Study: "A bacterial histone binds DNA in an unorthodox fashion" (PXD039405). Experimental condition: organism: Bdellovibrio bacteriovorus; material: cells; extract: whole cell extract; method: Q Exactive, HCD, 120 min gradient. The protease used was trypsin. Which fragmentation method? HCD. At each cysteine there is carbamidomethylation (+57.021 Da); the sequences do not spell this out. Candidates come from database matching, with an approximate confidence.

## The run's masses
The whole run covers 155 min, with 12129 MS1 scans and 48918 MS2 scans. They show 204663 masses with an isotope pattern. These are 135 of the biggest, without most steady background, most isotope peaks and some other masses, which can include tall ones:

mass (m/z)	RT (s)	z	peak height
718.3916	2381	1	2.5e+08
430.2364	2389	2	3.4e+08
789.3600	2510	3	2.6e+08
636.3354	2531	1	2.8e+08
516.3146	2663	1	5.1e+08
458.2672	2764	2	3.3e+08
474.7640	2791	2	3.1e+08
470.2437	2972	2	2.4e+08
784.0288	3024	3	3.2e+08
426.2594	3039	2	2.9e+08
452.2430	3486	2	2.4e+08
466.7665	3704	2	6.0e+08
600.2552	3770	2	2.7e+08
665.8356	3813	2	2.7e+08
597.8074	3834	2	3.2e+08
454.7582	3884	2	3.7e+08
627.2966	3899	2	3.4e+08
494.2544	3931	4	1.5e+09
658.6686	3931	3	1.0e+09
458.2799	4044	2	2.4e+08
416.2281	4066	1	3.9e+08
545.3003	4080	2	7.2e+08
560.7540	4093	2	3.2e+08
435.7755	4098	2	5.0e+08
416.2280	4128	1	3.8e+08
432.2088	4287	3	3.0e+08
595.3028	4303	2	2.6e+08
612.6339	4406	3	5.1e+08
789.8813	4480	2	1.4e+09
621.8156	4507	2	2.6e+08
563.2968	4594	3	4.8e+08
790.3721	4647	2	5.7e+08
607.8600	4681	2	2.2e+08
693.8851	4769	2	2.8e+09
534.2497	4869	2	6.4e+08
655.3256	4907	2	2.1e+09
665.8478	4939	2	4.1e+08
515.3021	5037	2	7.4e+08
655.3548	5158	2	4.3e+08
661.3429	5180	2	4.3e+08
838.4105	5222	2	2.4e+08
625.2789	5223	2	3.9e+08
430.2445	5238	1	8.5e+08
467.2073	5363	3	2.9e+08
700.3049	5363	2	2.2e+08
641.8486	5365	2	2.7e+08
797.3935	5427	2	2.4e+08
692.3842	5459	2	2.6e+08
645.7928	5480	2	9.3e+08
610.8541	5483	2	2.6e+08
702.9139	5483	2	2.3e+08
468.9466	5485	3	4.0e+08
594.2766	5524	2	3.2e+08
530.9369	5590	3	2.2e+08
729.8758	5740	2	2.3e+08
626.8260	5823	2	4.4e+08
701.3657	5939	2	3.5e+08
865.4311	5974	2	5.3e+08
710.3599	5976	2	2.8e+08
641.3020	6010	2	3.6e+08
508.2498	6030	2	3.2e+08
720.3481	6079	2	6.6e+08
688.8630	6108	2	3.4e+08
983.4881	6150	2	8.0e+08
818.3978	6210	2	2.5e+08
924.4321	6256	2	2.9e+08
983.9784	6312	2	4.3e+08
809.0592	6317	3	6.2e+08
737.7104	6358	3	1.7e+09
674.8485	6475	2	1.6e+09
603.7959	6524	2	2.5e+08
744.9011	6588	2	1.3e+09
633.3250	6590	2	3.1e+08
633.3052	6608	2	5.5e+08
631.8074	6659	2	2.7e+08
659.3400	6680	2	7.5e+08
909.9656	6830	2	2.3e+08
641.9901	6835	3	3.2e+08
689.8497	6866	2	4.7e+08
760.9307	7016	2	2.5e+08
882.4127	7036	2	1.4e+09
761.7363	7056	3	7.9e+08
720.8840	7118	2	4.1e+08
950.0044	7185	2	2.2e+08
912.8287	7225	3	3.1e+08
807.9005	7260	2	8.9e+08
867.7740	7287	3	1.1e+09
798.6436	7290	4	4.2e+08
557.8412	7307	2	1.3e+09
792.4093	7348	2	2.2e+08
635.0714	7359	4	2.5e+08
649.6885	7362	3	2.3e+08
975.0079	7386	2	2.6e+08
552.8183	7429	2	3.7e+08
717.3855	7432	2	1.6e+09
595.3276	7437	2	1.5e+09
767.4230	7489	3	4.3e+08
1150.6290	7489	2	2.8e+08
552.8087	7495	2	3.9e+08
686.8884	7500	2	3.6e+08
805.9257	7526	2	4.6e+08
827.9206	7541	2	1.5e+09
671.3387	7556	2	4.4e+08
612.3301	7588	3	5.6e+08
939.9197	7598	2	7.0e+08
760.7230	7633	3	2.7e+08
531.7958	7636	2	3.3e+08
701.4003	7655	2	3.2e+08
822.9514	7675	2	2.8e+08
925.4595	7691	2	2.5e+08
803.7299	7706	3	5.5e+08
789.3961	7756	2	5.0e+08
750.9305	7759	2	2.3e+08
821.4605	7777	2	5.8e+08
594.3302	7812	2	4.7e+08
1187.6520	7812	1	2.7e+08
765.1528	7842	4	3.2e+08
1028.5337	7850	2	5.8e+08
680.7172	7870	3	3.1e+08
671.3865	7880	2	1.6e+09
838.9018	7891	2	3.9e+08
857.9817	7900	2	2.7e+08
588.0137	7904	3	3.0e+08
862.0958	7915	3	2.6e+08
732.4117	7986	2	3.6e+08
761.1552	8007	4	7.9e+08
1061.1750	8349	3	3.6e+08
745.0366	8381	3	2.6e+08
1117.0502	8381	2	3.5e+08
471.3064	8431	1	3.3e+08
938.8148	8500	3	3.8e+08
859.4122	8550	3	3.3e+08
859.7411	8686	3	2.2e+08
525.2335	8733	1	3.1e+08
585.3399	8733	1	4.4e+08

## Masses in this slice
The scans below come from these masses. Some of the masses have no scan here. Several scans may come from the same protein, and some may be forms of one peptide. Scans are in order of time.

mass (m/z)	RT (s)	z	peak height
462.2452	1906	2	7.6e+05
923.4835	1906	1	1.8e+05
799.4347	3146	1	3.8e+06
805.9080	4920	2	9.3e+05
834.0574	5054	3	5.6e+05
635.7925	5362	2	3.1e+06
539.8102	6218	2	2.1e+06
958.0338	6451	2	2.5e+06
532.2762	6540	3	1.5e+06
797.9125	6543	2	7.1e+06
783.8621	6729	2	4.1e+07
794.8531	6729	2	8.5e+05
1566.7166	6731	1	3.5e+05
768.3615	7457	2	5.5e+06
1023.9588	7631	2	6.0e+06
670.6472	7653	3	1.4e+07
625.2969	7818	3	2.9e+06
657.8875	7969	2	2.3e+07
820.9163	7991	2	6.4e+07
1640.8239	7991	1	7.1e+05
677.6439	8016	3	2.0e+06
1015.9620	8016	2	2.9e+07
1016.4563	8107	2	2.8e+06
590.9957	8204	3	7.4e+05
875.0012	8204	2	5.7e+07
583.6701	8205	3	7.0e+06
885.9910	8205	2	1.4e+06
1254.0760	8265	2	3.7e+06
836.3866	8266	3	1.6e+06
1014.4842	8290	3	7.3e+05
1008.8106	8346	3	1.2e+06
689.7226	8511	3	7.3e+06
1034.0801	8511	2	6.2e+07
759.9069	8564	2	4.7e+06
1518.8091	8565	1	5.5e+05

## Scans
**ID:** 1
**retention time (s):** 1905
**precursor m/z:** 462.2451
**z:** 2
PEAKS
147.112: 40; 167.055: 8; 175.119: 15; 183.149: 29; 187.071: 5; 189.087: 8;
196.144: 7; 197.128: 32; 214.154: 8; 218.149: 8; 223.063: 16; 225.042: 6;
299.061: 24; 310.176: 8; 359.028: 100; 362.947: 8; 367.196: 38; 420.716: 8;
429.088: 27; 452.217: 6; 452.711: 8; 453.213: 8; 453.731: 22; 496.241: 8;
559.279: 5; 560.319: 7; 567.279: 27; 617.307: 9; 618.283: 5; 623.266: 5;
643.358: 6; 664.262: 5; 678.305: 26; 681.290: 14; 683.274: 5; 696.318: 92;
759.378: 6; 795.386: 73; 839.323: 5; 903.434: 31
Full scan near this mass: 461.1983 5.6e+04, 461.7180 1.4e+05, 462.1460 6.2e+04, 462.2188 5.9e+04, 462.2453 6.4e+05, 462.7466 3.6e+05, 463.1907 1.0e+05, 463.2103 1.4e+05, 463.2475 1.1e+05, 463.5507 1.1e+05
Labelled peaks: 147.112 [y1] | 310.176 [y2] | 367.196 [y3] | 496.241 [y4] | 567.279 [y5] | 696.318 [y6] | 795.386 [y7] | 678.305 [y6-18] | 453.731 [precursor-17^2+] | 187.071 [int. EG]
Peptide call: KVEAEGYK, 99%

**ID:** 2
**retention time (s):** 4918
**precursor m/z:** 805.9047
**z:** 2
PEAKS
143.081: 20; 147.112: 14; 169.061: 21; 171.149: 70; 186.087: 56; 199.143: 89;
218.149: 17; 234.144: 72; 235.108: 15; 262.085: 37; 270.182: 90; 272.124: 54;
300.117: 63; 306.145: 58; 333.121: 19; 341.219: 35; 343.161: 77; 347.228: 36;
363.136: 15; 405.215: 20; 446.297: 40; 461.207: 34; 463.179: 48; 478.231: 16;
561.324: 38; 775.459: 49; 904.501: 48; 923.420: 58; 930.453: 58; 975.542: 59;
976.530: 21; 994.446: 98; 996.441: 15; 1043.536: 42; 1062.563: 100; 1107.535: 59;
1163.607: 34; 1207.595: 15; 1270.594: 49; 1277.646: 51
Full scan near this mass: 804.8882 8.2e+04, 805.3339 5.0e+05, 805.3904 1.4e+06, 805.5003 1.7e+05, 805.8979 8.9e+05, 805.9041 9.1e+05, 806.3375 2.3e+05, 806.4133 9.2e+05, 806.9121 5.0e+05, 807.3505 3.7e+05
Labelled peaks: 147.112 [y1] | 218.149 [y2] | 923.420 [y8] | 994.446 [y9] | 1107.535 [y10] | 1270.594 [y11] | 199.143 [b2] | 270.182 [b3] | 341.219 [b4] | 930.453 [y9-64] | 1043.536 [y10-64] | 171.149 [a2] | 306.145 [int. AAY] | 405.215 [int. VAAY]
Peptide call: VVAAYLADQM[Oxidation]TDVAK, 99%
Probable co-eluting peptide: GQM[Oxidation]NTSAETIDVLSK/2 at m/z 805.39, with 186.087 [b2] | 234.144 [y2] | 333.121 [b3] | 347.228 [y3] | 446.297 [y4] | 561.324 [y5] | 775.459 [y7] | 904.501 [y8] | 1062.563 [y10] | 1163.607 [y11]

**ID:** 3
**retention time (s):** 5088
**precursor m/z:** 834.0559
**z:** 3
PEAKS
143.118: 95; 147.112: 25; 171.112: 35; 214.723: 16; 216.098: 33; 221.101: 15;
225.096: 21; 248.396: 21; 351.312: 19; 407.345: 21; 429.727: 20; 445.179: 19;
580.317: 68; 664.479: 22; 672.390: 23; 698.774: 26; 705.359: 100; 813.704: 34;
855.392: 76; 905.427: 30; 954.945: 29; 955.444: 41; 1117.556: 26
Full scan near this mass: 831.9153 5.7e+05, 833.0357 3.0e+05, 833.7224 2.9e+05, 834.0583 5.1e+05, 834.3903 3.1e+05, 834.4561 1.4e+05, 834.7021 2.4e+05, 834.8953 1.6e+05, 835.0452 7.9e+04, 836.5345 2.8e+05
Labelled peaks: no ion series assigned
Peptide call: not identified

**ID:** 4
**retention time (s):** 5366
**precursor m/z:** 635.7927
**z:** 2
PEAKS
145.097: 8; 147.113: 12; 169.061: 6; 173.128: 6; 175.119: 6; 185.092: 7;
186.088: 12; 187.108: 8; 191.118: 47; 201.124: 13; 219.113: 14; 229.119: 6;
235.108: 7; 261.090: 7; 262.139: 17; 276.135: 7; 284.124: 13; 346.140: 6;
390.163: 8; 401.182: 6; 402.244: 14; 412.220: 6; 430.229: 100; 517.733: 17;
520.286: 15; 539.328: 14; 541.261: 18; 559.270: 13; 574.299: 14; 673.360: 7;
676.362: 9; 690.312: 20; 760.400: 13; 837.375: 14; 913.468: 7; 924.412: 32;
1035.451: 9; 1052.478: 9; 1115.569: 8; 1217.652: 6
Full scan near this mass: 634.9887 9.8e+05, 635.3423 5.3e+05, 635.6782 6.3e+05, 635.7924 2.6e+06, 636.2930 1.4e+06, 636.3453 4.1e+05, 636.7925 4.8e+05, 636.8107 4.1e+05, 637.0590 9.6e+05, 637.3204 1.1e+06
Labelled peaks: 147.113 [y1] | 262.139 [y2] | 430.229 [y4] | 559.270 [y5] | 690.312 [y6] | 837.375 [y7] | 924.412 [y8] | 1052.478 [y9] | 219.113 [b2] | 412.220 [y4-18] | 541.261 [y5-18] | 1035.451 [y9-17] | 517.733 [y9-18^2+] | 191.118 [a2] | 235.108 [int. SF] | 261.090 [int. ME] | 276.135 [int. FQ] | 284.124 [int. PAD]
Peptide call: AFQSFMEPADK, 99%

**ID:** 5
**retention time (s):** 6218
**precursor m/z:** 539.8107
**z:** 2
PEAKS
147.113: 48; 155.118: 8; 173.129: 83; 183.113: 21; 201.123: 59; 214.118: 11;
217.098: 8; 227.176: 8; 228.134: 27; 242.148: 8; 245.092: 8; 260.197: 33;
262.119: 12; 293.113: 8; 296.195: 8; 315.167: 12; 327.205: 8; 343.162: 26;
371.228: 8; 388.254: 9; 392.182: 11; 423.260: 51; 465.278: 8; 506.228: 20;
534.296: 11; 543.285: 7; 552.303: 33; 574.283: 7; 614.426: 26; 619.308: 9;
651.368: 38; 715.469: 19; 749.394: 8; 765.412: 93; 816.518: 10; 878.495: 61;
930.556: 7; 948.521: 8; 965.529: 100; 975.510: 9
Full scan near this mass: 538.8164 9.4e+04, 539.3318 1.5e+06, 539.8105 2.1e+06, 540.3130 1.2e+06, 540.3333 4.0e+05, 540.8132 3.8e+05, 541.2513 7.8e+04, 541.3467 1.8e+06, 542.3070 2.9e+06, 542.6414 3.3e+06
Labelled peaks: 147.113 [y1] | 260.197 [y2] | 423.260 [y3] | 552.303 [y4] | 651.368 [y5] | 765.412 [y6] | 878.495 [y7] | 965.529 [y8] | 201.123 [b2] | 534.296 [y4-18] | 183.113 [b2-18] | 296.195 [b3-18] | 173.129 [a2] | 214.118 [int. NV] | 228.134 [int. LN] | 293.113 [int. EY] | 315.167 [int. SLN] | 327.205 [int. LNV] | 343.162 [int. NVE] | 392.182 [int. VEY] | 506.228 [int. NVEY]
Peptide call: LSLNVEYLK, 99%

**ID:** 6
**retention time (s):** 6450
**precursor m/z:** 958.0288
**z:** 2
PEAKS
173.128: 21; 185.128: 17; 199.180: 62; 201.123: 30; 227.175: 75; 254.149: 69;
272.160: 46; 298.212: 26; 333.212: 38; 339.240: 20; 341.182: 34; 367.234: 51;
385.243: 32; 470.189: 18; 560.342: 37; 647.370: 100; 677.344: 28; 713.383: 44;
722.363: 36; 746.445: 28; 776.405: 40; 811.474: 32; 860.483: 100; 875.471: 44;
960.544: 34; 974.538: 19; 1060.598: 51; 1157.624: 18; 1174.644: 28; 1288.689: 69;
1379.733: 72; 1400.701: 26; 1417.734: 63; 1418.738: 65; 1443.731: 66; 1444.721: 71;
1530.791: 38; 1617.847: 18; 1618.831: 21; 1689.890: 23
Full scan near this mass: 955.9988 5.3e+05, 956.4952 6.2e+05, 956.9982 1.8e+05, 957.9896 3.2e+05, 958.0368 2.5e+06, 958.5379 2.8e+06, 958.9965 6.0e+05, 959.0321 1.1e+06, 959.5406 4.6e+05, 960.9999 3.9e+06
Labelled peaks: 333.212 [y3] | 560.342 [y6] | 647.370 [y7] | 746.445 [y8] | 860.483 [y9] | 1060.598 [y11] | 1174.644 [y12] | 1288.689 [y13] | 1417.734 [y14] | 1530.791 [y15] | 1617.847 [y16] | 227.175 [b2] | 298.212 [b3] | 385.243 [b4] | 1157.624 [y12-17] | 1400.701 [y14-17] | 367.234 [b4-18] | 199.180 [a2] | 173.128 [int. SL-28] | 185.128 [int. LA] | 201.123 [int. SL] | 254.149 [int. LAS-18] | 272.160 [int. LAS] | 1418.738 [y14 13C]
Peptide call: ILASLENNTVNVSGGISVK, 99%

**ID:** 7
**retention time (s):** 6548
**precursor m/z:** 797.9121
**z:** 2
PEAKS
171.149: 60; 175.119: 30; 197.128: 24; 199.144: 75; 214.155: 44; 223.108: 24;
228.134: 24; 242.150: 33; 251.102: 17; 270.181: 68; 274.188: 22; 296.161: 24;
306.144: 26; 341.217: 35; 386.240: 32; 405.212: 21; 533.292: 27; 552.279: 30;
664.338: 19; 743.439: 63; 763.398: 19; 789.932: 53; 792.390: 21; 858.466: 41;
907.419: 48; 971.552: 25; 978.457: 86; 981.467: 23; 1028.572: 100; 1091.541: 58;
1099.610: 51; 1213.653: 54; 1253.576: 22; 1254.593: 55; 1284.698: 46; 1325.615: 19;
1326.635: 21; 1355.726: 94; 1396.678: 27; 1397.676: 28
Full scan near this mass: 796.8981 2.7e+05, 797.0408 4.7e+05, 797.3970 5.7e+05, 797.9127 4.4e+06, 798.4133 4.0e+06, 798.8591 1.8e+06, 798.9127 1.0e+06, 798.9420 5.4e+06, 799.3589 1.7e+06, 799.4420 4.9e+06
Against scan 2, the neutral mass is about 15.99 Da lighter. Recurring here: that scan's b2, b3 and b4. Moved by the same mass: that scan's y8 to 907.419, y9 to 978.457, y10 to 1091.541, y11 to 1254.593.
Labelled peaks: 533.292 [y5] | 664.338 [y6] | 792.390 [y7] | 907.419 [y8] | 978.457 [y9] | 1091.541 [y10] | 1254.593 [y11] | 1396.678 [y13] | 199.144 [b2] | 270.181 [b3] | 341.217 [b4] | 171.149 [a2] | 242.150 [int. VAA] | 306.144 [int. AAY] | 405.212 [int. VAAY] | 1397.676 [y13 13C]
Peptide call: VVAAYLADQMTDVAK, 99%

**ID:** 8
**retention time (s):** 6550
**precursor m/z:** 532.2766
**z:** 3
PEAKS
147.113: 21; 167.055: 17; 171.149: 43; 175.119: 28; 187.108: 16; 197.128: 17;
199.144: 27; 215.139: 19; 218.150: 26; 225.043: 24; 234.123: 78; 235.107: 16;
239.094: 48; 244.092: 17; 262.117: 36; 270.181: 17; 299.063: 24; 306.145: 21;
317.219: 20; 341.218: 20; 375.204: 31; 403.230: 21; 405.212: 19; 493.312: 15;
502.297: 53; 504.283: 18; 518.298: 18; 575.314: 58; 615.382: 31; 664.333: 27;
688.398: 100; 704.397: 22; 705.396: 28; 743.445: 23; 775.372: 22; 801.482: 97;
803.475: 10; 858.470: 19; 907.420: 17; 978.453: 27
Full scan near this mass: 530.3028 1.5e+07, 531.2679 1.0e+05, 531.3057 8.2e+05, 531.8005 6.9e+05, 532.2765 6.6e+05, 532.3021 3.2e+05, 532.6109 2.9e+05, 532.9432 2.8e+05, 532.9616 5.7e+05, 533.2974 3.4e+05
Same neutral mass as scan 7, at another charge and at about the same time. The peaks in common include scan 7's b2, b3, b4, y6, y8 and y9.
Labelled peaks: 147.113 [y1] | 218.150 [y2] | 317.219 [y3] | 664.333 [y6] | 907.420 [y8] | 978.453 [y9] | 199.144 [b2] | 270.181 [b3] | 341.218 [b4] | 504.283 [b5] | 688.398 [b7] | 775.372 [y7-17] | 171.149 [a2] | 306.145 [int. AAY] | 405.212 [int. VAAY]
Peptide call: VVAAYLADQMTDVAK, 99%

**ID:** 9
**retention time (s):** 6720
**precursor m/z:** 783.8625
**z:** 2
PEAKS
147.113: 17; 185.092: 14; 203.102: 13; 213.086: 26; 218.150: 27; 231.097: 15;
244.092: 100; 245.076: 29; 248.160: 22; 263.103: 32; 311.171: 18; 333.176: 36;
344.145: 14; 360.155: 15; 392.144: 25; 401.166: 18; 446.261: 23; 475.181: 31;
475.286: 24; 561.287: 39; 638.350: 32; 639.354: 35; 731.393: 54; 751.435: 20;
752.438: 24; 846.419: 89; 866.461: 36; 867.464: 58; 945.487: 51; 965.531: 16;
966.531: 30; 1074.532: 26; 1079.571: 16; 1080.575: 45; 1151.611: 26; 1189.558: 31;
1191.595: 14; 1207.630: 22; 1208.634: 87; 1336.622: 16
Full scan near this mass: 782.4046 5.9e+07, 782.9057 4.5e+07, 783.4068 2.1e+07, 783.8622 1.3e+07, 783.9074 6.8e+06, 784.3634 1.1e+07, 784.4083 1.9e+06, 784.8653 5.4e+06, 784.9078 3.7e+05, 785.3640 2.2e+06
Labelled peaks: 147.113 [y1] | 218.150 [y2] | 333.176 [y3] | 446.261 [y4] | 561.287 [y5] | 731.393 [y7] | 846.419 [y8] | 945.487 [y9] | 1074.532 [y10] | 1189.558 [y11] | 1336.622 [y12] | 231.097 [b2] | 213.086 [b2-18] | 360.155 [b3-18] | 475.181 [b4-18] | 203.102 [a2] | 245.076 [int. DE] | 263.103 [int. FD] | 344.145 [int. DEV] | 392.144 [int. FDE] | 401.166 [int. EVDG]
Peptide call: ETFDEVDGIDIDAK, 99%
Probable co-eluting peptide: GGELGANVDIYNLTK/2 at m/z 782.40, with 244.092 [b3] | 248.160 [y2] | 475.286 [y4] | 638.350 [y5] | 751.435 [y6] | 866.461 [y7] | 965.531 [y8] | 1079.571 [y9] | 1207.630 [y11]

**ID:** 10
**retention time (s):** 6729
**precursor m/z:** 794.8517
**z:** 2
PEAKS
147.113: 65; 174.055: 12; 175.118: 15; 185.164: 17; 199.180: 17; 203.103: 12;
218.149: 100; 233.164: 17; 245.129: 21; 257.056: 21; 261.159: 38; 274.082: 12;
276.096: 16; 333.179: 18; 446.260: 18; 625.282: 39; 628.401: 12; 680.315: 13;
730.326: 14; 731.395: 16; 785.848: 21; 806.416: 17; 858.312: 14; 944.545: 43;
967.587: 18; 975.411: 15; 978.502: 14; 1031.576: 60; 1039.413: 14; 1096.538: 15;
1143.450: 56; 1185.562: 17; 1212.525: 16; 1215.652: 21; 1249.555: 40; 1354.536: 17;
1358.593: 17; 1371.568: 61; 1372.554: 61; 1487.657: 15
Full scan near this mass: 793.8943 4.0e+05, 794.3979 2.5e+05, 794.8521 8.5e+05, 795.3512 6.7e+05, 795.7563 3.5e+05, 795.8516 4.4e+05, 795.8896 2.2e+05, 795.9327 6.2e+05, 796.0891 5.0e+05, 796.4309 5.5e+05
Against scan 9, the neutral mass is about 21.98 Da heavier. Shared peaks include scan 9's y1, y2, y3, y4 and y7. Moved by the same mass: scan 9's y12 to 1358.593.
Labelled peaks: 147.113 [y1] | 218.149 [y2] | 333.179 [y3] | 446.260 [y4] | 731.395 [y7] | 1358.593 [y12] | 730.326 [y13^2+] | 858.312 [b7] | 1143.450 [b10] | 1371.568 [b12] | 203.103 [a2] | 785.848 [precursor-18^2+]
Peptide call: ETFDEVDGIDIDAK plus a sodium ion in place of a proton (+21.982 Da), site not determined, 90%

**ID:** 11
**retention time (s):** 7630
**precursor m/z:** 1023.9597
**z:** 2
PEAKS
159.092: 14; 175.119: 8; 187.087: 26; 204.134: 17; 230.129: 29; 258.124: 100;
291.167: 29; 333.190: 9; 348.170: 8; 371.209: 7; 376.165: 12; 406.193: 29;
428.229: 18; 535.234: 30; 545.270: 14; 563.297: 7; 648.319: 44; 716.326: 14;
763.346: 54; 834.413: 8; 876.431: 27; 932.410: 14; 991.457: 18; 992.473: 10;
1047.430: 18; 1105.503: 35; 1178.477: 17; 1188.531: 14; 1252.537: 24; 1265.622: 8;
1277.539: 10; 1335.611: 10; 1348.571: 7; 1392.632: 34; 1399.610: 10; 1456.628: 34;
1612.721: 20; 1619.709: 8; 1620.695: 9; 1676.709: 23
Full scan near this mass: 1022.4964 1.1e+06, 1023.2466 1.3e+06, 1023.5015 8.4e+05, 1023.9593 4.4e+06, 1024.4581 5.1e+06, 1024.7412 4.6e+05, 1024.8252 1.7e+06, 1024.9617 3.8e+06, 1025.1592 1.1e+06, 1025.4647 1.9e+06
Labelled peaks: 204.134 [y2] | 291.167 [y3] | 406.193 [y4] | 535.234 [y5] | 763.346 [y7] | 876.431 [y8] | 991.457 [y9] | 1105.503 [y10] | 1252.537 [y11] | 1456.628 [y13] | 1676.709 [y15] | 258.124 [b2] | 371.209 [b3] | 428.229 [b4] | 648.319 [b6] | 1399.610 [b12] | 1188.531 [y11-64] | 1335.611 [y12-64] | 1392.632 [y13-64] | 1612.721 [y15-64] | 230.129 [a2] | 159.092 [immonium W]
Peptide call: AWLGYGFM[Oxidation]NDIDLEDSGK, 99%

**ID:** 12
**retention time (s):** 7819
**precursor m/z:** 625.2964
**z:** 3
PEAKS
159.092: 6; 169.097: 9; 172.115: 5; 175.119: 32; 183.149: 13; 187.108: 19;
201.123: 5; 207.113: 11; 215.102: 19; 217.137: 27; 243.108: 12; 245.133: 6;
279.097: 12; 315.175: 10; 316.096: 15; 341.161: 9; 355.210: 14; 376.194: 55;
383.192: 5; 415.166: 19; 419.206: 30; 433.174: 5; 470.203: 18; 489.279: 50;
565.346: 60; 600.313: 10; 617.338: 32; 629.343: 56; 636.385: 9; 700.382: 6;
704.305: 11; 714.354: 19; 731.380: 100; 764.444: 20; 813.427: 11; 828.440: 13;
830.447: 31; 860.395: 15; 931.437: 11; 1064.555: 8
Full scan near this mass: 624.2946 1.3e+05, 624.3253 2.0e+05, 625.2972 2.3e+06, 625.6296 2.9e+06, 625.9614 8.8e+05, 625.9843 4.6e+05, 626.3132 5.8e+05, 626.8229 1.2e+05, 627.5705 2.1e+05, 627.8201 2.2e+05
Labelled peaks: 175.119 [y1] | 376.194 [y3] | 489.279 [y4] | 617.338 [y5] | 731.380 [y6] | 830.447 [y7] | 1064.555 [y9] | 215.102 [b2] | 433.174 [b4] | 600.313 [y5-17] | 714.354 [y6-17] | 813.427 [y7-17] | 415.166 [b4-18] | 187.108 [a2] | 201.123 [int. IS] | 243.108 [int. NQ] | 279.097 [int. YD]
Peptide call: VDMSVYDSFVNQISNR, 99%

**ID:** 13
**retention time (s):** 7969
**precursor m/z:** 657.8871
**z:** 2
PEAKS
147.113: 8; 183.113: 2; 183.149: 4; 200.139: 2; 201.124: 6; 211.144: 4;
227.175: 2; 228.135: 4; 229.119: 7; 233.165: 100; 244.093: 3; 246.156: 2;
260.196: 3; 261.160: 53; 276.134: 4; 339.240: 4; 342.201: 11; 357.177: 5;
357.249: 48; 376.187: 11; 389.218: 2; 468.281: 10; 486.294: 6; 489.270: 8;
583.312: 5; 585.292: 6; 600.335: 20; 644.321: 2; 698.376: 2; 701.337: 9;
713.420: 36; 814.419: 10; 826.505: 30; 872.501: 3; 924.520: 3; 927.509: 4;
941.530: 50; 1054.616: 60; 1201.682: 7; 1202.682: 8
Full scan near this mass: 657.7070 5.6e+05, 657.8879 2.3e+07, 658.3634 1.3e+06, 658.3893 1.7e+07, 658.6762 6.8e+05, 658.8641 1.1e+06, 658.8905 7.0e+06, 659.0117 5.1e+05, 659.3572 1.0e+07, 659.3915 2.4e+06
Labelled peaks: 147.113 [y1] | 260.196 [y2] | 357.249 [y3] | 486.294 [y4] | 600.335 [y5] | 713.420 [y6] | 826.505 [y7] | 941.530 [y8] | 1054.616 [y9] | 1201.682 [y10] | 261.160 [b2] | 489.270 [b4] | 339.240 [y3-18] | 468.281 [y4-18] | 583.312 [y5-17] | 233.165 [a2] | 183.149 [int. PL-28] | 200.139 [int. LN-28] | 201.124 [int. LD-28] | 211.144 [int. PL] | 227.175 [int. IL] | 228.135 [int. LN] | 229.119 [int. LD] | 244.093 [int. NE] | 342.201 [int. LDI] | 357.177 [int. LNE] | 376.187 [int. FLD] | 1202.682 [y10 13C]
Peptide call: LFLDILNEPLK, 85%; LFLDLLNEPLK, 10%
Mass alone cannot separate the I and L versions.

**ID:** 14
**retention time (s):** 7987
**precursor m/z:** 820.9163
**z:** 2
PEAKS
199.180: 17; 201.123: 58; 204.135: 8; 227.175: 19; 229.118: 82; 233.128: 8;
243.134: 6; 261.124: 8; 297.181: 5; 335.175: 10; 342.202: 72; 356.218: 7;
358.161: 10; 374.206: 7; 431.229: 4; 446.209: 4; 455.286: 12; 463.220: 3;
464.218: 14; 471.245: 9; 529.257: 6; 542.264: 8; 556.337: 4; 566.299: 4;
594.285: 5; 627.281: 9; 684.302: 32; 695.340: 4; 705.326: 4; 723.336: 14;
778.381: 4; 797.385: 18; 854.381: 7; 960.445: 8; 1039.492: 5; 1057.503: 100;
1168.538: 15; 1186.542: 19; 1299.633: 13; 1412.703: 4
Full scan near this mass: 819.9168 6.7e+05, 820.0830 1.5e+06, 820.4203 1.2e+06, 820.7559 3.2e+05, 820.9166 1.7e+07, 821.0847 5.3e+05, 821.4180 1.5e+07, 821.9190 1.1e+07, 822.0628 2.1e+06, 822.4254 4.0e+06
Labelled peaks: 204.135 [y2] | 335.175 [y3] | 464.218 [y4] | 627.281 [y5] | 684.302 [y6] | 797.385 [y7] | 960.445 [y8] | 1057.503 [y9] | 529.257 [y9^2+] | 1186.542 [y10] | 1299.633 [y11] | 1412.703 [y12] | 229.118 [b2] | 342.202 [b3] | 455.286 [b4] | 446.209 [y4-18] | 1039.492 [y9-18] | 1168.538 [y10-18] | 201.123 [a2] | 199.180 [int. IL-28] | 227.175 [int. IL] | 233.128 [int. PY-28] | 243.134 [int. LE] | 261.124 [int. PY] | 356.218 [int. LLE] | 374.206 [int. PYL] | 431.229 [int. PYLG] | 463.220 [int. LGYE] | 723.336 [int. PYLGYE]
Peptide call: DILLEPYLGYEMGK, 99%

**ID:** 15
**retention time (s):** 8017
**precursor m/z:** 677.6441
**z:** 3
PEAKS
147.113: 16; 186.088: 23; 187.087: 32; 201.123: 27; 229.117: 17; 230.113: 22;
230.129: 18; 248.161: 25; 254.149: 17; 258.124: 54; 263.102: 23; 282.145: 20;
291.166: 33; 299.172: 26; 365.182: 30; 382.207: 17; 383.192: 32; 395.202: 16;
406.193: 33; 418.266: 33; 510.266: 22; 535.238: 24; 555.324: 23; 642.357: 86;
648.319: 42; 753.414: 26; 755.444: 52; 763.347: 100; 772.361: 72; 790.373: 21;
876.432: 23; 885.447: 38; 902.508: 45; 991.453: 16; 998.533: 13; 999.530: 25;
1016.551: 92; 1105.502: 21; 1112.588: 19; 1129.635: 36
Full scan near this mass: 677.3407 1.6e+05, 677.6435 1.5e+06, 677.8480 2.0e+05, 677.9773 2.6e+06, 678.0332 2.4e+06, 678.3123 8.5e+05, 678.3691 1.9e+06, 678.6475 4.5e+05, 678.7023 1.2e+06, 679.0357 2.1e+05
Against scan 11, this peptide measures about 15.99 Da lighter. Recurring here: that scan's b6, y3, y4, y5, y7, y8, y9 and y10.
Labelled peaks: 147.113 [y1] | 291.166 [y3] | 406.193 [y4] | 535.238 [y5] | 763.347 [y7] | 876.432 [y8] | 991.453 [y9] | 1105.502 [y10] | 258.124 [b2] | 648.319 [b6] | 230.129 [a2]
Peptide call: AWLGYGFMNDIDLEDSGK, 99%
Probable co-eluting peptide: QGLTQFDIINFISHGITK/3 at m/z 678.03, with 186.088 [b2] | 248.161 [y2] | 299.172 [b3] | 418.266 [y4] | 555.324 [y5] | 642.357 [y6] | 755.444 [y7] | 790.373 [b7] | 902.508 [y8] | 1016.551 [y9] | 1129.635 [y10]

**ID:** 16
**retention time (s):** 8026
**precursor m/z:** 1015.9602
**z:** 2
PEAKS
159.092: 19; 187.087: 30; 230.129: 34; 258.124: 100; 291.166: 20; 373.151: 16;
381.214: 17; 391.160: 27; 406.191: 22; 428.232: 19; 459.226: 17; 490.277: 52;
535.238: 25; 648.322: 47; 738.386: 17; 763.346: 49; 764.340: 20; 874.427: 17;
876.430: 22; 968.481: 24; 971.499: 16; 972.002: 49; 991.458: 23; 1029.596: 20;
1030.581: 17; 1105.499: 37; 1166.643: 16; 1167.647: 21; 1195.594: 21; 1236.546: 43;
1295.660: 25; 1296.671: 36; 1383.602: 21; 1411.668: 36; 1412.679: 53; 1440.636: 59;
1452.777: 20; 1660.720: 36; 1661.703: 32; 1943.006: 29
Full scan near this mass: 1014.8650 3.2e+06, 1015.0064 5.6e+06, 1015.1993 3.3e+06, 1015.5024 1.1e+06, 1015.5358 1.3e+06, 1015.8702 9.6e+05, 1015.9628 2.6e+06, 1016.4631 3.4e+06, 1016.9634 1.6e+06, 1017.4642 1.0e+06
The same neutral mass as scan 15, at another charge and at about the same time. Shared peaks include scan 15's b6, y3, y4, y5, y7, y8, y9 and y10.
Labelled peaks: 291.166 [y3] | 406.191 [y4] | 535.238 [y5] | 763.346 [y7] | 876.430 [y8] | 991.458 [y9] | 1105.499 [y10] | 1236.546 [y11] | 1440.636 [y13] | 1660.720 [y15] | 258.124 [b2] | 428.232 [b4] | 648.322 [b6] | 1383.602 [b12] | 230.129 [a2] | 159.092 [immonium W]
Peptide call: AWLGYGFMNDIDLEDSGK, 99%

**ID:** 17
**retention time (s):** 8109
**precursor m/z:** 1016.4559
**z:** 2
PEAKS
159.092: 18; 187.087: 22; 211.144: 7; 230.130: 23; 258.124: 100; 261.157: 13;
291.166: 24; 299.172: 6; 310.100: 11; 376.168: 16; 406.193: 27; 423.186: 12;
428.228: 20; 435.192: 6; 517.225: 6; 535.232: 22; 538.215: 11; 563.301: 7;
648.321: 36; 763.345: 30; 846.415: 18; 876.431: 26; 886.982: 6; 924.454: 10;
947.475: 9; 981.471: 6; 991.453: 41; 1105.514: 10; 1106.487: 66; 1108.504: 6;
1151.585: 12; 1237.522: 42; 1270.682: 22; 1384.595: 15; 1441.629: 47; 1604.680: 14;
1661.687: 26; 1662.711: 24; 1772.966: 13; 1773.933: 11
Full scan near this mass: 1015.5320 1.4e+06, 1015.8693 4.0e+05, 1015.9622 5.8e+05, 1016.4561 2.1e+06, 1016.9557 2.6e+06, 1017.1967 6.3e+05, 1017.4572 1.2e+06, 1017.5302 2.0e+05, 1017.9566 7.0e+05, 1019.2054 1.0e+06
Compared with scan 15, the neutral mass is about 0.99 Da heavier. Shared peaks include scan 15's b2, b6, y3, y4, y5, y7, y8 and y9. Shifted by that mass: that scan's y10 to 1106.487.
Labelled peaks: 291.166 [y3] | 406.193 [y4] | 535.232 [y5] | 763.345 [y7] | 876.431 [y8] | 991.453 [y9] | 1106.487 [y10] | 1237.522 [y11] | 1441.629 [y13] | 1604.680 [y14] | 1661.687 [y15] | 258.124 [b2] | 428.228 [b4] | 648.321 [b6] | 1384.595 [b12] | 517.225 [y5-18] | 230.130 [a2] | 159.092 [immonium W]
Peptide call: AWLGYGFMN[Deamidated]DIDLEDSGK, 99%

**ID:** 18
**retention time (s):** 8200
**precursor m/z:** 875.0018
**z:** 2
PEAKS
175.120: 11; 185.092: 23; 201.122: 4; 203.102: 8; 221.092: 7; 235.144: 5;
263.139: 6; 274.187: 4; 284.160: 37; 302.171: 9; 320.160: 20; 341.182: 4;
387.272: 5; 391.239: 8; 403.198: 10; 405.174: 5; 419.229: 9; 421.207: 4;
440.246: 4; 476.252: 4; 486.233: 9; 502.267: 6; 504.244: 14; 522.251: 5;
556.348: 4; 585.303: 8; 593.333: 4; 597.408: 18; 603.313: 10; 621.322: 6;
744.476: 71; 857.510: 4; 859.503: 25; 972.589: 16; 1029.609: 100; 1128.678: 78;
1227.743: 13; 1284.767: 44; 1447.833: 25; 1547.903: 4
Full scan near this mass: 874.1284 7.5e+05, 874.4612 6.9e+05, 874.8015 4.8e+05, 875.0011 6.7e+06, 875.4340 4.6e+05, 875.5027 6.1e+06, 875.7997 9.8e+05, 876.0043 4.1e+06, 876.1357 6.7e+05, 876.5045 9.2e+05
Labelled peaks: 175.120 [y1] | 274.187 [y2] | 387.272 [y3] | 597.408 [y5] | 744.476 [y6] | 859.503 [y7] | 972.589 [y8] | 1029.609 [y9] | 1128.678 [y10] | 1227.743 [y11] | 1284.767 [y12] | 1447.833 [y13] | 203.102 [b2] | 302.171 [b3] | 522.251 [b5] | 621.322 [b6] | 185.092 [b2-18] | 284.160 [b3-18] | 504.244 [b5-18] | 603.313 [b6-18] | 593.333 [a6] | 201.122 [int. TV] | 221.092 [int. YG] | 235.144 [int. VY-28] | 263.139 [int. VY] | 320.160 [int. VYG] | 419.229 [int. VYGV] | 421.207 [int. TVYG]
Peptide call: TTVYGVVGLDFPILVR, 99%

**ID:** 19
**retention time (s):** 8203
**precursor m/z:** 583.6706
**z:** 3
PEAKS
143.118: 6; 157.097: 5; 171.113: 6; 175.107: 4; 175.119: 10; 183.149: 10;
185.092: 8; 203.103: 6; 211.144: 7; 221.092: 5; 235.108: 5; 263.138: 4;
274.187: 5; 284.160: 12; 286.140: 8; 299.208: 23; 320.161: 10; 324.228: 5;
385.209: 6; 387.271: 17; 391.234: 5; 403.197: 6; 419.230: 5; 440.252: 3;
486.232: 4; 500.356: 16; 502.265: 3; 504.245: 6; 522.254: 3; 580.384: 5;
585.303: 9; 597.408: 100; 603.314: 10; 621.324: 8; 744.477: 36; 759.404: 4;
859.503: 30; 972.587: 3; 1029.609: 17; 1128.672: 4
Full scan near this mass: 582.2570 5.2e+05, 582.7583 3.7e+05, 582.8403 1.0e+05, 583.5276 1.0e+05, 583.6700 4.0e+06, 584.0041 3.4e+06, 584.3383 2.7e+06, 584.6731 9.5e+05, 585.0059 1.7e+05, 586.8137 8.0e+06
Same neutral mass as scan 18, in a different charge state and at about the same time. The peaks in common include scan 18's y2, y3, y5, y6, y7, y8, y9 and y10.
Labelled peaks: 175.119 [y1] | 274.187 [y2] | 387.271 [y3] | 500.356 [y4] | 597.408 [y5] | 299.208 [y5^2+] | 744.477 [y6] | 859.503 [y7] | 972.587 [y8] | 1029.609 [y9] | 1128.672 [y10] | 203.103 [b2] | 522.254 [b5] | 621.324 [b6] | 580.384 [y5-17] | 185.092 [b2-18] | 284.160 [b3-18] | 504.245 [b5-18] | 603.314 [b6-18] | 759.404 [b8-18] | 175.107 [a2] | 143.118 [int. GL-28] | 157.097 [int. GV] | 171.113 [int. GL] | 183.149 [int. PI-28] | 211.144 [int. PI] | 221.092 [int. YG] | 263.138 [int. VY] | 286.140 [int. GLD] | 320.161 [int. VYG] | 324.228 [int. PIL] | 385.209 [int. VGLD] | 419.230 [int. VYGV]
Peptide call: TTVYGVVGLDFPILVR, 99%

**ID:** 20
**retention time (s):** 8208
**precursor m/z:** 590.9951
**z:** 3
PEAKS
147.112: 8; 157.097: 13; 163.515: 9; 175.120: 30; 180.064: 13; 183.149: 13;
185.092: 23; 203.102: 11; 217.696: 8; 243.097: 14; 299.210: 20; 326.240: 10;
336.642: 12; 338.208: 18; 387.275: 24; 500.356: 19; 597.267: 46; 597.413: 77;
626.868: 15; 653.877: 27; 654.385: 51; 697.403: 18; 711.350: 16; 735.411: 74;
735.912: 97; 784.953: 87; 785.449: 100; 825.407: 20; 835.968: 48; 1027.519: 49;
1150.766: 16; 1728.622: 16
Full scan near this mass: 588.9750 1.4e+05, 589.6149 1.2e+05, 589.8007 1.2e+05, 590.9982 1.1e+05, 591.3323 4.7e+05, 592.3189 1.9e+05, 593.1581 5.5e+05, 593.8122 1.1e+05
Relative to scan 19, the neutral mass is about 21.97 Da heavier. Recurring here: that scan's b2, y1, y3, y4, y5 and y5^2+.
Labelled peaks: 175.120 [y1] | 387.275 [y3] | 500.356 [y4] | 597.413 [y5] | 299.210 [y5^2+] | 653.877 [y12^2+] | 735.411 [y13^2+] | 784.953 [y14^2+] | 203.102 [b2] | 1027.519 [b10] | 185.092 [b2-18] | 157.097 [int. GV] | 735.912 [y13^2+ 13C] | 785.449 [y14^2+ 13C]
Peptide call: TTVYGVVGLDFPILVR, carrying a sodium ion in place of a proton (+21.982 Da) at an undetermined site, 90%

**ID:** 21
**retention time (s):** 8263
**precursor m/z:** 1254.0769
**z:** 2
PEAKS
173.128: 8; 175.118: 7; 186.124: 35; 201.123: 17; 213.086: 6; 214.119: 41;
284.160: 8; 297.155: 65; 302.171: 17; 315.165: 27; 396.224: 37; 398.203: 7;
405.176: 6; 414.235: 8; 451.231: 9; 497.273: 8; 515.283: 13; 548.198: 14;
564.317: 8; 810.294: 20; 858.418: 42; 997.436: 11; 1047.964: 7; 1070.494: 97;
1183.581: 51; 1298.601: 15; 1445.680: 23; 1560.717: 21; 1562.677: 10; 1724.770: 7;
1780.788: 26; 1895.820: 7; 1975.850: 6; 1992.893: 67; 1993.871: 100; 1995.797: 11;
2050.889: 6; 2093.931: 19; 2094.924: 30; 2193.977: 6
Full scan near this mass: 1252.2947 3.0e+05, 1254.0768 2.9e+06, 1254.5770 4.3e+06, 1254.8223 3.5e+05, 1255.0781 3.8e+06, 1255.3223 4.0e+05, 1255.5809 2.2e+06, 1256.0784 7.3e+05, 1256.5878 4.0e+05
Labelled peaks: 175.118 [y1] | 451.231 [y3] | 564.317 [y4] | 858.418 [y6] | 1070.494 [y8] | 1183.581 [y9] | 1298.601 [y10] | 1445.680 [y11] | 1560.717 [y12] | 1780.788 [y14] | 1895.820 [y15] | 1992.893 [y16] | 2093.931 [y17] | 214.119 [b2] | 315.165 [b3] | 414.235 [b4] | 515.283 [b5] | 1975.850 [y16-17] | 297.155 [b3-18] | 396.224 [b4-18] | 497.273 [b5-18] | 186.124 [a2] | 173.128 [int. VT-28] | 201.123 [int. VT] | 213.086 [int. PD] | 284.160 [int. TVT-18] | 302.171 [int. TVT] | 548.198 [int. PDGYD] | 2094.924 [y17 13C]
Peptide call: NVTVTPDGYDFDIPDYMLFER, 99%

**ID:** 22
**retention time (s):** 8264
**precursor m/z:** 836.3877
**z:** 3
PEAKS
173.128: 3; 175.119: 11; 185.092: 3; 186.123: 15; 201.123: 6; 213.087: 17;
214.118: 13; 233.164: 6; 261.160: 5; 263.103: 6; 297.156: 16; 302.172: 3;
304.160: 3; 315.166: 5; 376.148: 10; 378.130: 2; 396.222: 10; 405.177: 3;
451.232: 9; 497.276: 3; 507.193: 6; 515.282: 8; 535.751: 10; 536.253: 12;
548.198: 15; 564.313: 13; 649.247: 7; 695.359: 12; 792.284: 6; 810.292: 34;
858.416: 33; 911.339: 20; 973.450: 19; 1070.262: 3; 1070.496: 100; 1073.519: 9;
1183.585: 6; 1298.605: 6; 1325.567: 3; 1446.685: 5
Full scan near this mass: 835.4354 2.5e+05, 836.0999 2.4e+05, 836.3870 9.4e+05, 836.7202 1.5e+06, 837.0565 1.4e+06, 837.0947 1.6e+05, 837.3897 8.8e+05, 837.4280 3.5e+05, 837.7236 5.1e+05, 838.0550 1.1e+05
Same neutral mass as scan 21, in a different charge state and at about the same time. The peaks in common include scan 21's b5, y1, y3, y4, y6, y8, y9 and y10.
Labelled peaks: 175.119 [y1] | 304.160 [y2] | 451.232 [y3] | 564.313 [y4] | 695.359 [y5] | 858.416 [y6] | 973.450 [y7] | 1070.496 [y8] | 535.751 [y8^2+] | 1183.585 [y9] | 1298.605 [y10] | 214.118 [b2] | 315.166 [b3] | 515.282 [b5] | 297.156 [b3-18] | 396.222 [b4-18] | 497.276 [b5-18] | 186.123 [a2] | 173.128 [int. VT-28] | 185.092 [int. PD-28] | 201.123 [int. VT] | 213.087 [int. PD] | 233.164 [int. LF-28] | 261.160 [int. LF] | 263.103 [int. DF] | 302.172 [int. TVT] | 376.148 [int. PDY] | 378.130 [int. DFD] | 507.193 [int. PDYM] | 548.198 [int. PDGYD] | 536.253 [y8^2+ 13C]
Peptide call: NVTVTPDGYDFDIPDYMLFER, 99%

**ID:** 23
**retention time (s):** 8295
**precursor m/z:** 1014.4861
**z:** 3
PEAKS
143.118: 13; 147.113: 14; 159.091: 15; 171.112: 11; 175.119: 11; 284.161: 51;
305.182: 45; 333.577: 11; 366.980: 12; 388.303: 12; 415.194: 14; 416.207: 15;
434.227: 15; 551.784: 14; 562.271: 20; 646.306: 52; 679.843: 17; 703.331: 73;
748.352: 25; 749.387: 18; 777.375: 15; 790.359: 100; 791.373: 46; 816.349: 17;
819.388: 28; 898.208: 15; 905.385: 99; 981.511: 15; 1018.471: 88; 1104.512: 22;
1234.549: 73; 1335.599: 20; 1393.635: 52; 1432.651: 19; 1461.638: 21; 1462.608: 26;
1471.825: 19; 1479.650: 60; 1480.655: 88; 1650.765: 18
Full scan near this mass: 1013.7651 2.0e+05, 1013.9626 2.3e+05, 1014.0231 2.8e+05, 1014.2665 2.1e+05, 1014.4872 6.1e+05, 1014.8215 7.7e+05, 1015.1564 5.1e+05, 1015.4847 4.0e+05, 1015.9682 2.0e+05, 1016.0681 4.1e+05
Labelled peaks: 147.113 [y1] | 305.182 [y3] | 434.227 [y4] | 646.306 [y6] | 703.331 [y7] | 790.359 [y8] | 905.385 [y9] | 1018.471 [y10] | 1234.549 [y12] | 1335.599 [y13] | 1479.650 [y15] | 284.161 [b3] | 562.271 [b5] | 1461.638 [y15-18] | 1462.608 [y15-17] | 143.118 [int. GL-28] | 171.112 [int. GL] | 748.352 [int. PVMFW[Oxidation]A] | 159.091 [immonium W] | 1480.655 [y15 13C]
Peptide call: SPVMFW[Oxidation]AGLDGTLGISGTSELDSGPDESAK as its M+1 isotope, 85%; something else, 15%

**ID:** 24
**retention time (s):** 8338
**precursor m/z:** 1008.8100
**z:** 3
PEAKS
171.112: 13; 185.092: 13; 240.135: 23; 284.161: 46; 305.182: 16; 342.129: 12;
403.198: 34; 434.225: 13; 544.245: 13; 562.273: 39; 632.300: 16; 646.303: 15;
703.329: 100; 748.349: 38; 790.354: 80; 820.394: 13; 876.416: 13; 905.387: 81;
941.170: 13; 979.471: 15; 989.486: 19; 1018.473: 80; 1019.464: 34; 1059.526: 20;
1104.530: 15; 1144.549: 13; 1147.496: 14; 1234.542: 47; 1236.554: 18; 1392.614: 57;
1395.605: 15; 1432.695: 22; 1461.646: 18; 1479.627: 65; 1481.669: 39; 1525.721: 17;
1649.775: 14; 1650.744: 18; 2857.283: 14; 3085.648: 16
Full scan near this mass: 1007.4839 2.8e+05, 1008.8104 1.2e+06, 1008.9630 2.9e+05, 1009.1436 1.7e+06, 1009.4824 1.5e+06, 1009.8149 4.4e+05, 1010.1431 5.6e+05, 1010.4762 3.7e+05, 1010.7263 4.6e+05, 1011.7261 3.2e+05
Labelled peaks: 305.182 [y3] | 434.225 [y4] | 646.303 [y6] | 703.329 [y7] | 790.354 [y8] | 905.387 [y9] | 1018.473 [y10] | 1147.496 [y11] | 1234.542 [y12] | 1392.614 [y14] | 1479.627 [y15] | 1649.775 [y17] | 185.092 [b2] | 284.161 [b3] | 562.273 [b5] | 748.349 [b6] | 876.416 [b8] | 989.486 [b9] | 1104.530 [b10] | 1432.695 [b14] | 1461.646 [y15-18] | 171.112 [int. GL] | 342.129 [int. PDE]
Peptide call: SPVMFWAGLDGTLGISGTSELDSGPDESAK, 99%

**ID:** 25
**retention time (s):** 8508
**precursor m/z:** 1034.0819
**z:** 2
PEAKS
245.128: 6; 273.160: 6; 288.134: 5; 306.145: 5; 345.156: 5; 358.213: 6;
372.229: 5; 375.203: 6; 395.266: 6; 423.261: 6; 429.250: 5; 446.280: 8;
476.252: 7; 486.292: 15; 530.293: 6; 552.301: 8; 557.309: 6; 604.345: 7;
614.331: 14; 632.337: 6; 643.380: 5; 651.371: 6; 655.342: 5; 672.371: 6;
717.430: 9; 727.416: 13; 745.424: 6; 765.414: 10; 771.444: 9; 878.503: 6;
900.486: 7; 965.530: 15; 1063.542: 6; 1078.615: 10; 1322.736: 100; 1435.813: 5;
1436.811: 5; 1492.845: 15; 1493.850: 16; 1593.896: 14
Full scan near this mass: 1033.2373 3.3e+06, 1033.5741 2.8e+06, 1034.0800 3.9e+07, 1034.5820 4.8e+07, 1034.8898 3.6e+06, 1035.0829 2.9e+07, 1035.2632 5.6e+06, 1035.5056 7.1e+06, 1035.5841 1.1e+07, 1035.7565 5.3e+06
Relative to scan 5, the neutral mass is about 988.54 Da heavier. Recurring here: scan 5's y3, y4, y5, y6, y7 and y8.
Labelled peaks: 423.261 [y3] | 552.301 [y4] | 651.371 [y5] | 765.414 [y6] | 878.503 [y7] | 965.530 [y8] | 1078.615 [y9] | 1322.736 [y11] | 1435.813 [y12] | 1492.845 [y13] | 1593.896 [y14] | 632.337 [b7] | 745.424 [b8] | 604.345 [y10-18^2+] | 557.309 [b6-18] | 614.331 [b7-18] | 727.416 [b8-18] | 717.430 [a8] | 245.128 [int. PF] | 288.134 [int. GFT-18] | 306.145 [int. GFT] | 358.213 [int. LPF] | 672.371 [int. PFLSLN] | 1436.811 [y12 13C] | 1493.850 [y13 13C]
Peptide call: LGVGFTGLPFLSLNVEYLK, 99%

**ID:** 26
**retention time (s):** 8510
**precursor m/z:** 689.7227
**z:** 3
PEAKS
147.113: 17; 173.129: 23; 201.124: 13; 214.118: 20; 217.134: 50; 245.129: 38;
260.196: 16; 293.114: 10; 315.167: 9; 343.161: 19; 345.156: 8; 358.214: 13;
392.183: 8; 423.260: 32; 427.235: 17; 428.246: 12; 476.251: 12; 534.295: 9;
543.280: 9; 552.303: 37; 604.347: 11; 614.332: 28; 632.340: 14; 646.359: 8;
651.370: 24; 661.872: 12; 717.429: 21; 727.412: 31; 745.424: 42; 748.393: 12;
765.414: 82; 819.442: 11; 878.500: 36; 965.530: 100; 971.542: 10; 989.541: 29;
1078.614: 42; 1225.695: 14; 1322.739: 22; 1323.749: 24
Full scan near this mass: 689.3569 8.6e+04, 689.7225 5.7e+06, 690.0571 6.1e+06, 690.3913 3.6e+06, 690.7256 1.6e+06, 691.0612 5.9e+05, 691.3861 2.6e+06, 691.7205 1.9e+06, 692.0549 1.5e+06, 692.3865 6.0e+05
The same neutral mass as scan 25, at another charge and at about the same time. Shared peaks include scan 25's y3, y4, y5, y6, y7, y8, y9 and y11.
Labelled peaks: 147.113 [y1] | 260.196 [y2] | 423.260 [y3] | 552.303 [y4] | 651.370 [y5] | 765.414 [y6] | 878.500 [y7] | 965.530 [y8] | 1078.614 [y9] | 1322.739 [y11] | 661.872 [y11^2+] | 632.340 [b7] | 745.424 [b8] | 989.541 [b10] | 534.295 [y4-18] | 748.393 [y6-17] | 614.332 [b7-18] | 727.412 [b8-18] | 971.542 [b10-18] | 604.347 [a7] | 717.429 [a8] | 173.129 [int. LS-28] | 201.124 [int. LS] | 214.118 [int. NV] | 217.134 [int. PF-28] | 245.129 [int. PF] | 293.114 [int. EY] | 315.167 [int. SLN] | 343.161 [int. NVE] | 358.214 [int. LPF] | 392.183 [int. VEY] | 1323.749 [y11 13C]
Peptide call: LGVGFTGLPFLSLNVEYLK, 99%

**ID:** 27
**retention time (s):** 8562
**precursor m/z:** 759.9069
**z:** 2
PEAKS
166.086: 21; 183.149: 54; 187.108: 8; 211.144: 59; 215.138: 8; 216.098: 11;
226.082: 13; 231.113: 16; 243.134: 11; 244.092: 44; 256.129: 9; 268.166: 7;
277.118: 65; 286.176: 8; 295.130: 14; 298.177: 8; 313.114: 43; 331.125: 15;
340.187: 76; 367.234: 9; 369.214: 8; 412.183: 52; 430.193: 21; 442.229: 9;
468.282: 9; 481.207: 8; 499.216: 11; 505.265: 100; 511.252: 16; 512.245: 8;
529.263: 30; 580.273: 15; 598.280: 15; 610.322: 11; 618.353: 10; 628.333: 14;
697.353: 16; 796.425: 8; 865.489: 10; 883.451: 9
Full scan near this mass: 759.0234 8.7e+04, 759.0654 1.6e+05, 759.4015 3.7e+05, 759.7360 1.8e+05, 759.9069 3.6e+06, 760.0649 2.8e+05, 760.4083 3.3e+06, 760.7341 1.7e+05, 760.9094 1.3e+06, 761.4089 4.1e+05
Labelled peaks: 166.086 [y1] | 295.130 [y2] | 505.265 [y4] | 618.353 [y5] | 244.092 [b2] | 331.125 [b3] | 430.193 [b4] | 529.263 [b5] | 628.333 [b6] | 277.118 [y2-18] | 226.082 [b2-18] | 313.114 [b3-18] | 412.183 [b4-18] | 511.252 [b5-18] | 610.322 [b6-18] | 697.353 [b7-18] | 796.425 [b8-18] | 883.451 [b9-18] | 216.098 [a2] | 183.149 [int. LP-28] | 187.108 [int. SV] | 211.144 [int. LP] | 215.138 [int. LE-28] | 243.134 [int. LE] | 268.166 [int. SVV-18] | 286.176 [int. SVV] | 298.177 [int. SLP] | 340.187 [int. PLE]
Peptide call: NESVVVSVSLPLEF, 98%

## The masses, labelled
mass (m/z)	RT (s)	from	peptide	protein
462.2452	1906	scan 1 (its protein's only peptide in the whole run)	KVEAEGYK	PepSY domain-containing protein (Q6MRI8) (rests on one peptide)
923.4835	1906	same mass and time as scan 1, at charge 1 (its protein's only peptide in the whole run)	KVEAEGYK	PepSY domain-containing protein (Q6MRI8) (rests on one peptide)
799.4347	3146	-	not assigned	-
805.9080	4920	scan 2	VVAAYLADQM[Oxidation]TDVAK	motB
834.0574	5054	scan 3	not assigned	-
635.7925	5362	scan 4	AFQSFMEPADK	motB
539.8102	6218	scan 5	LSLNVEYLK	Uncharacterized protein (Q6MJM0)
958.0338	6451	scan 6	ILASLENNTVNVSGGISVK	motB
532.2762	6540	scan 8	VVAAYLADQMTDVAK	motB
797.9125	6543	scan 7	VVAAYLADQMTDVAK	motB
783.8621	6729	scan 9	ETFDEVDGIDIDAK	Uncharacterized protein (Q6MJM0)
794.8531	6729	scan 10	ETFDEVDGIDIDAK and a sodium ion in place of a proton (+21.982 Da), position not fixed by the fragments	Uncharacterized protein (Q6MJM0)
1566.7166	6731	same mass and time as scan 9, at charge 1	ETFDEVDGIDIDAK	Uncharacterized protein (Q6MJM0)
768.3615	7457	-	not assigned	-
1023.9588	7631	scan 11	AWLGYGFM[Oxidation]NDIDLEDSGK	Uncharacterized protein (Q6MJM0)
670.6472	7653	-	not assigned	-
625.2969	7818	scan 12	VDMSVYDSFVNQISNR	motB
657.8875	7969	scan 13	LFLDILNEPLK	motB
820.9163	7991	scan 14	DILLEPYLGYEMGK	Uncharacterized protein (Q6MJM0)
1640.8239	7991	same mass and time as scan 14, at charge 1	DILLEPYLGYEMGK	Uncharacterized protein (Q6MJM0)
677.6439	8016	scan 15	AWLGYGFMNDIDLEDSGK	Uncharacterized protein (Q6MJM0)
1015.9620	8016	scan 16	AWLGYGFMNDIDLEDSGK	Uncharacterized protein (Q6MJM0)
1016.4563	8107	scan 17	AWLGYGFMN[Deamidated]DIDLEDSGK	Uncharacterized protein (Q6MJM0)
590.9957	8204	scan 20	TTVYGVVGLDFPILVR with a sodium ion in place of a proton (+21.982 Da); the site is not settled	Uncharacterized protein (Q6MJM0)
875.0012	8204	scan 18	TTVYGVVGLDFPILVR	Uncharacterized protein (Q6MJM0)
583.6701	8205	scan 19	TTVYGVVGLDFPILVR	Uncharacterized protein (Q6MJM0)
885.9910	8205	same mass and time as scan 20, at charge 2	TTVYGVVGLDFPILVR + a sodium ion in place of a proton (+21.982 Da) (site open)	Uncharacterized protein (Q6MJM0)
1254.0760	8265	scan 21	NVTVTPDGYDFDIPDYMLFER	motB
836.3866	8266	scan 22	NVTVTPDGYDFDIPDYMLFER	motB
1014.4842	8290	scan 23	SPVMFW[Oxidation]AGLDGTLGISGTSELDSGPDESAK as its M+1 isotope	Uncharacterized protein (Q6MJM0)
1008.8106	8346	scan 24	SPVMFWAGLDGTLGISGTSELDSGPDESAK	Uncharacterized protein (Q6MJM0)
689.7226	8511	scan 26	LGVGFTGLPFLSLNVEYLK	Uncharacterized protein (Q6MJM0)
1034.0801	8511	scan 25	LGVGFTGLPFLSLNVEYLK	Uncharacterized protein (Q6MJM0)
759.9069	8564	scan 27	NESVVVSVSLPLEF	Uncharacterized protein (Q6MJM0)
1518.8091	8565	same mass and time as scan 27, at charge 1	NESVVVSVSLPLEF	Uncharacterized protein (Q6MJM0)

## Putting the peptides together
- Scans 2, 4, 6, 7, 8, 12, 13, 21 and 22: 6 peptides of Chemotaxis MotB protein (motB, Q6MIB2). These scans cover residues 82-103, 115-150, 212-230 and 273-288 of its 318 residues.
- Scans 5, 9, 10, 11, 14, 15, 16, 17, 18, 19, 20, 23, 24, 25, 26 and 27: 8 peptides of Uncharacterized protein (Bd2754, Q6MJM0). These scans cover residues 21-34, 55-84, 86-119 and 127-173 of its 173 residues.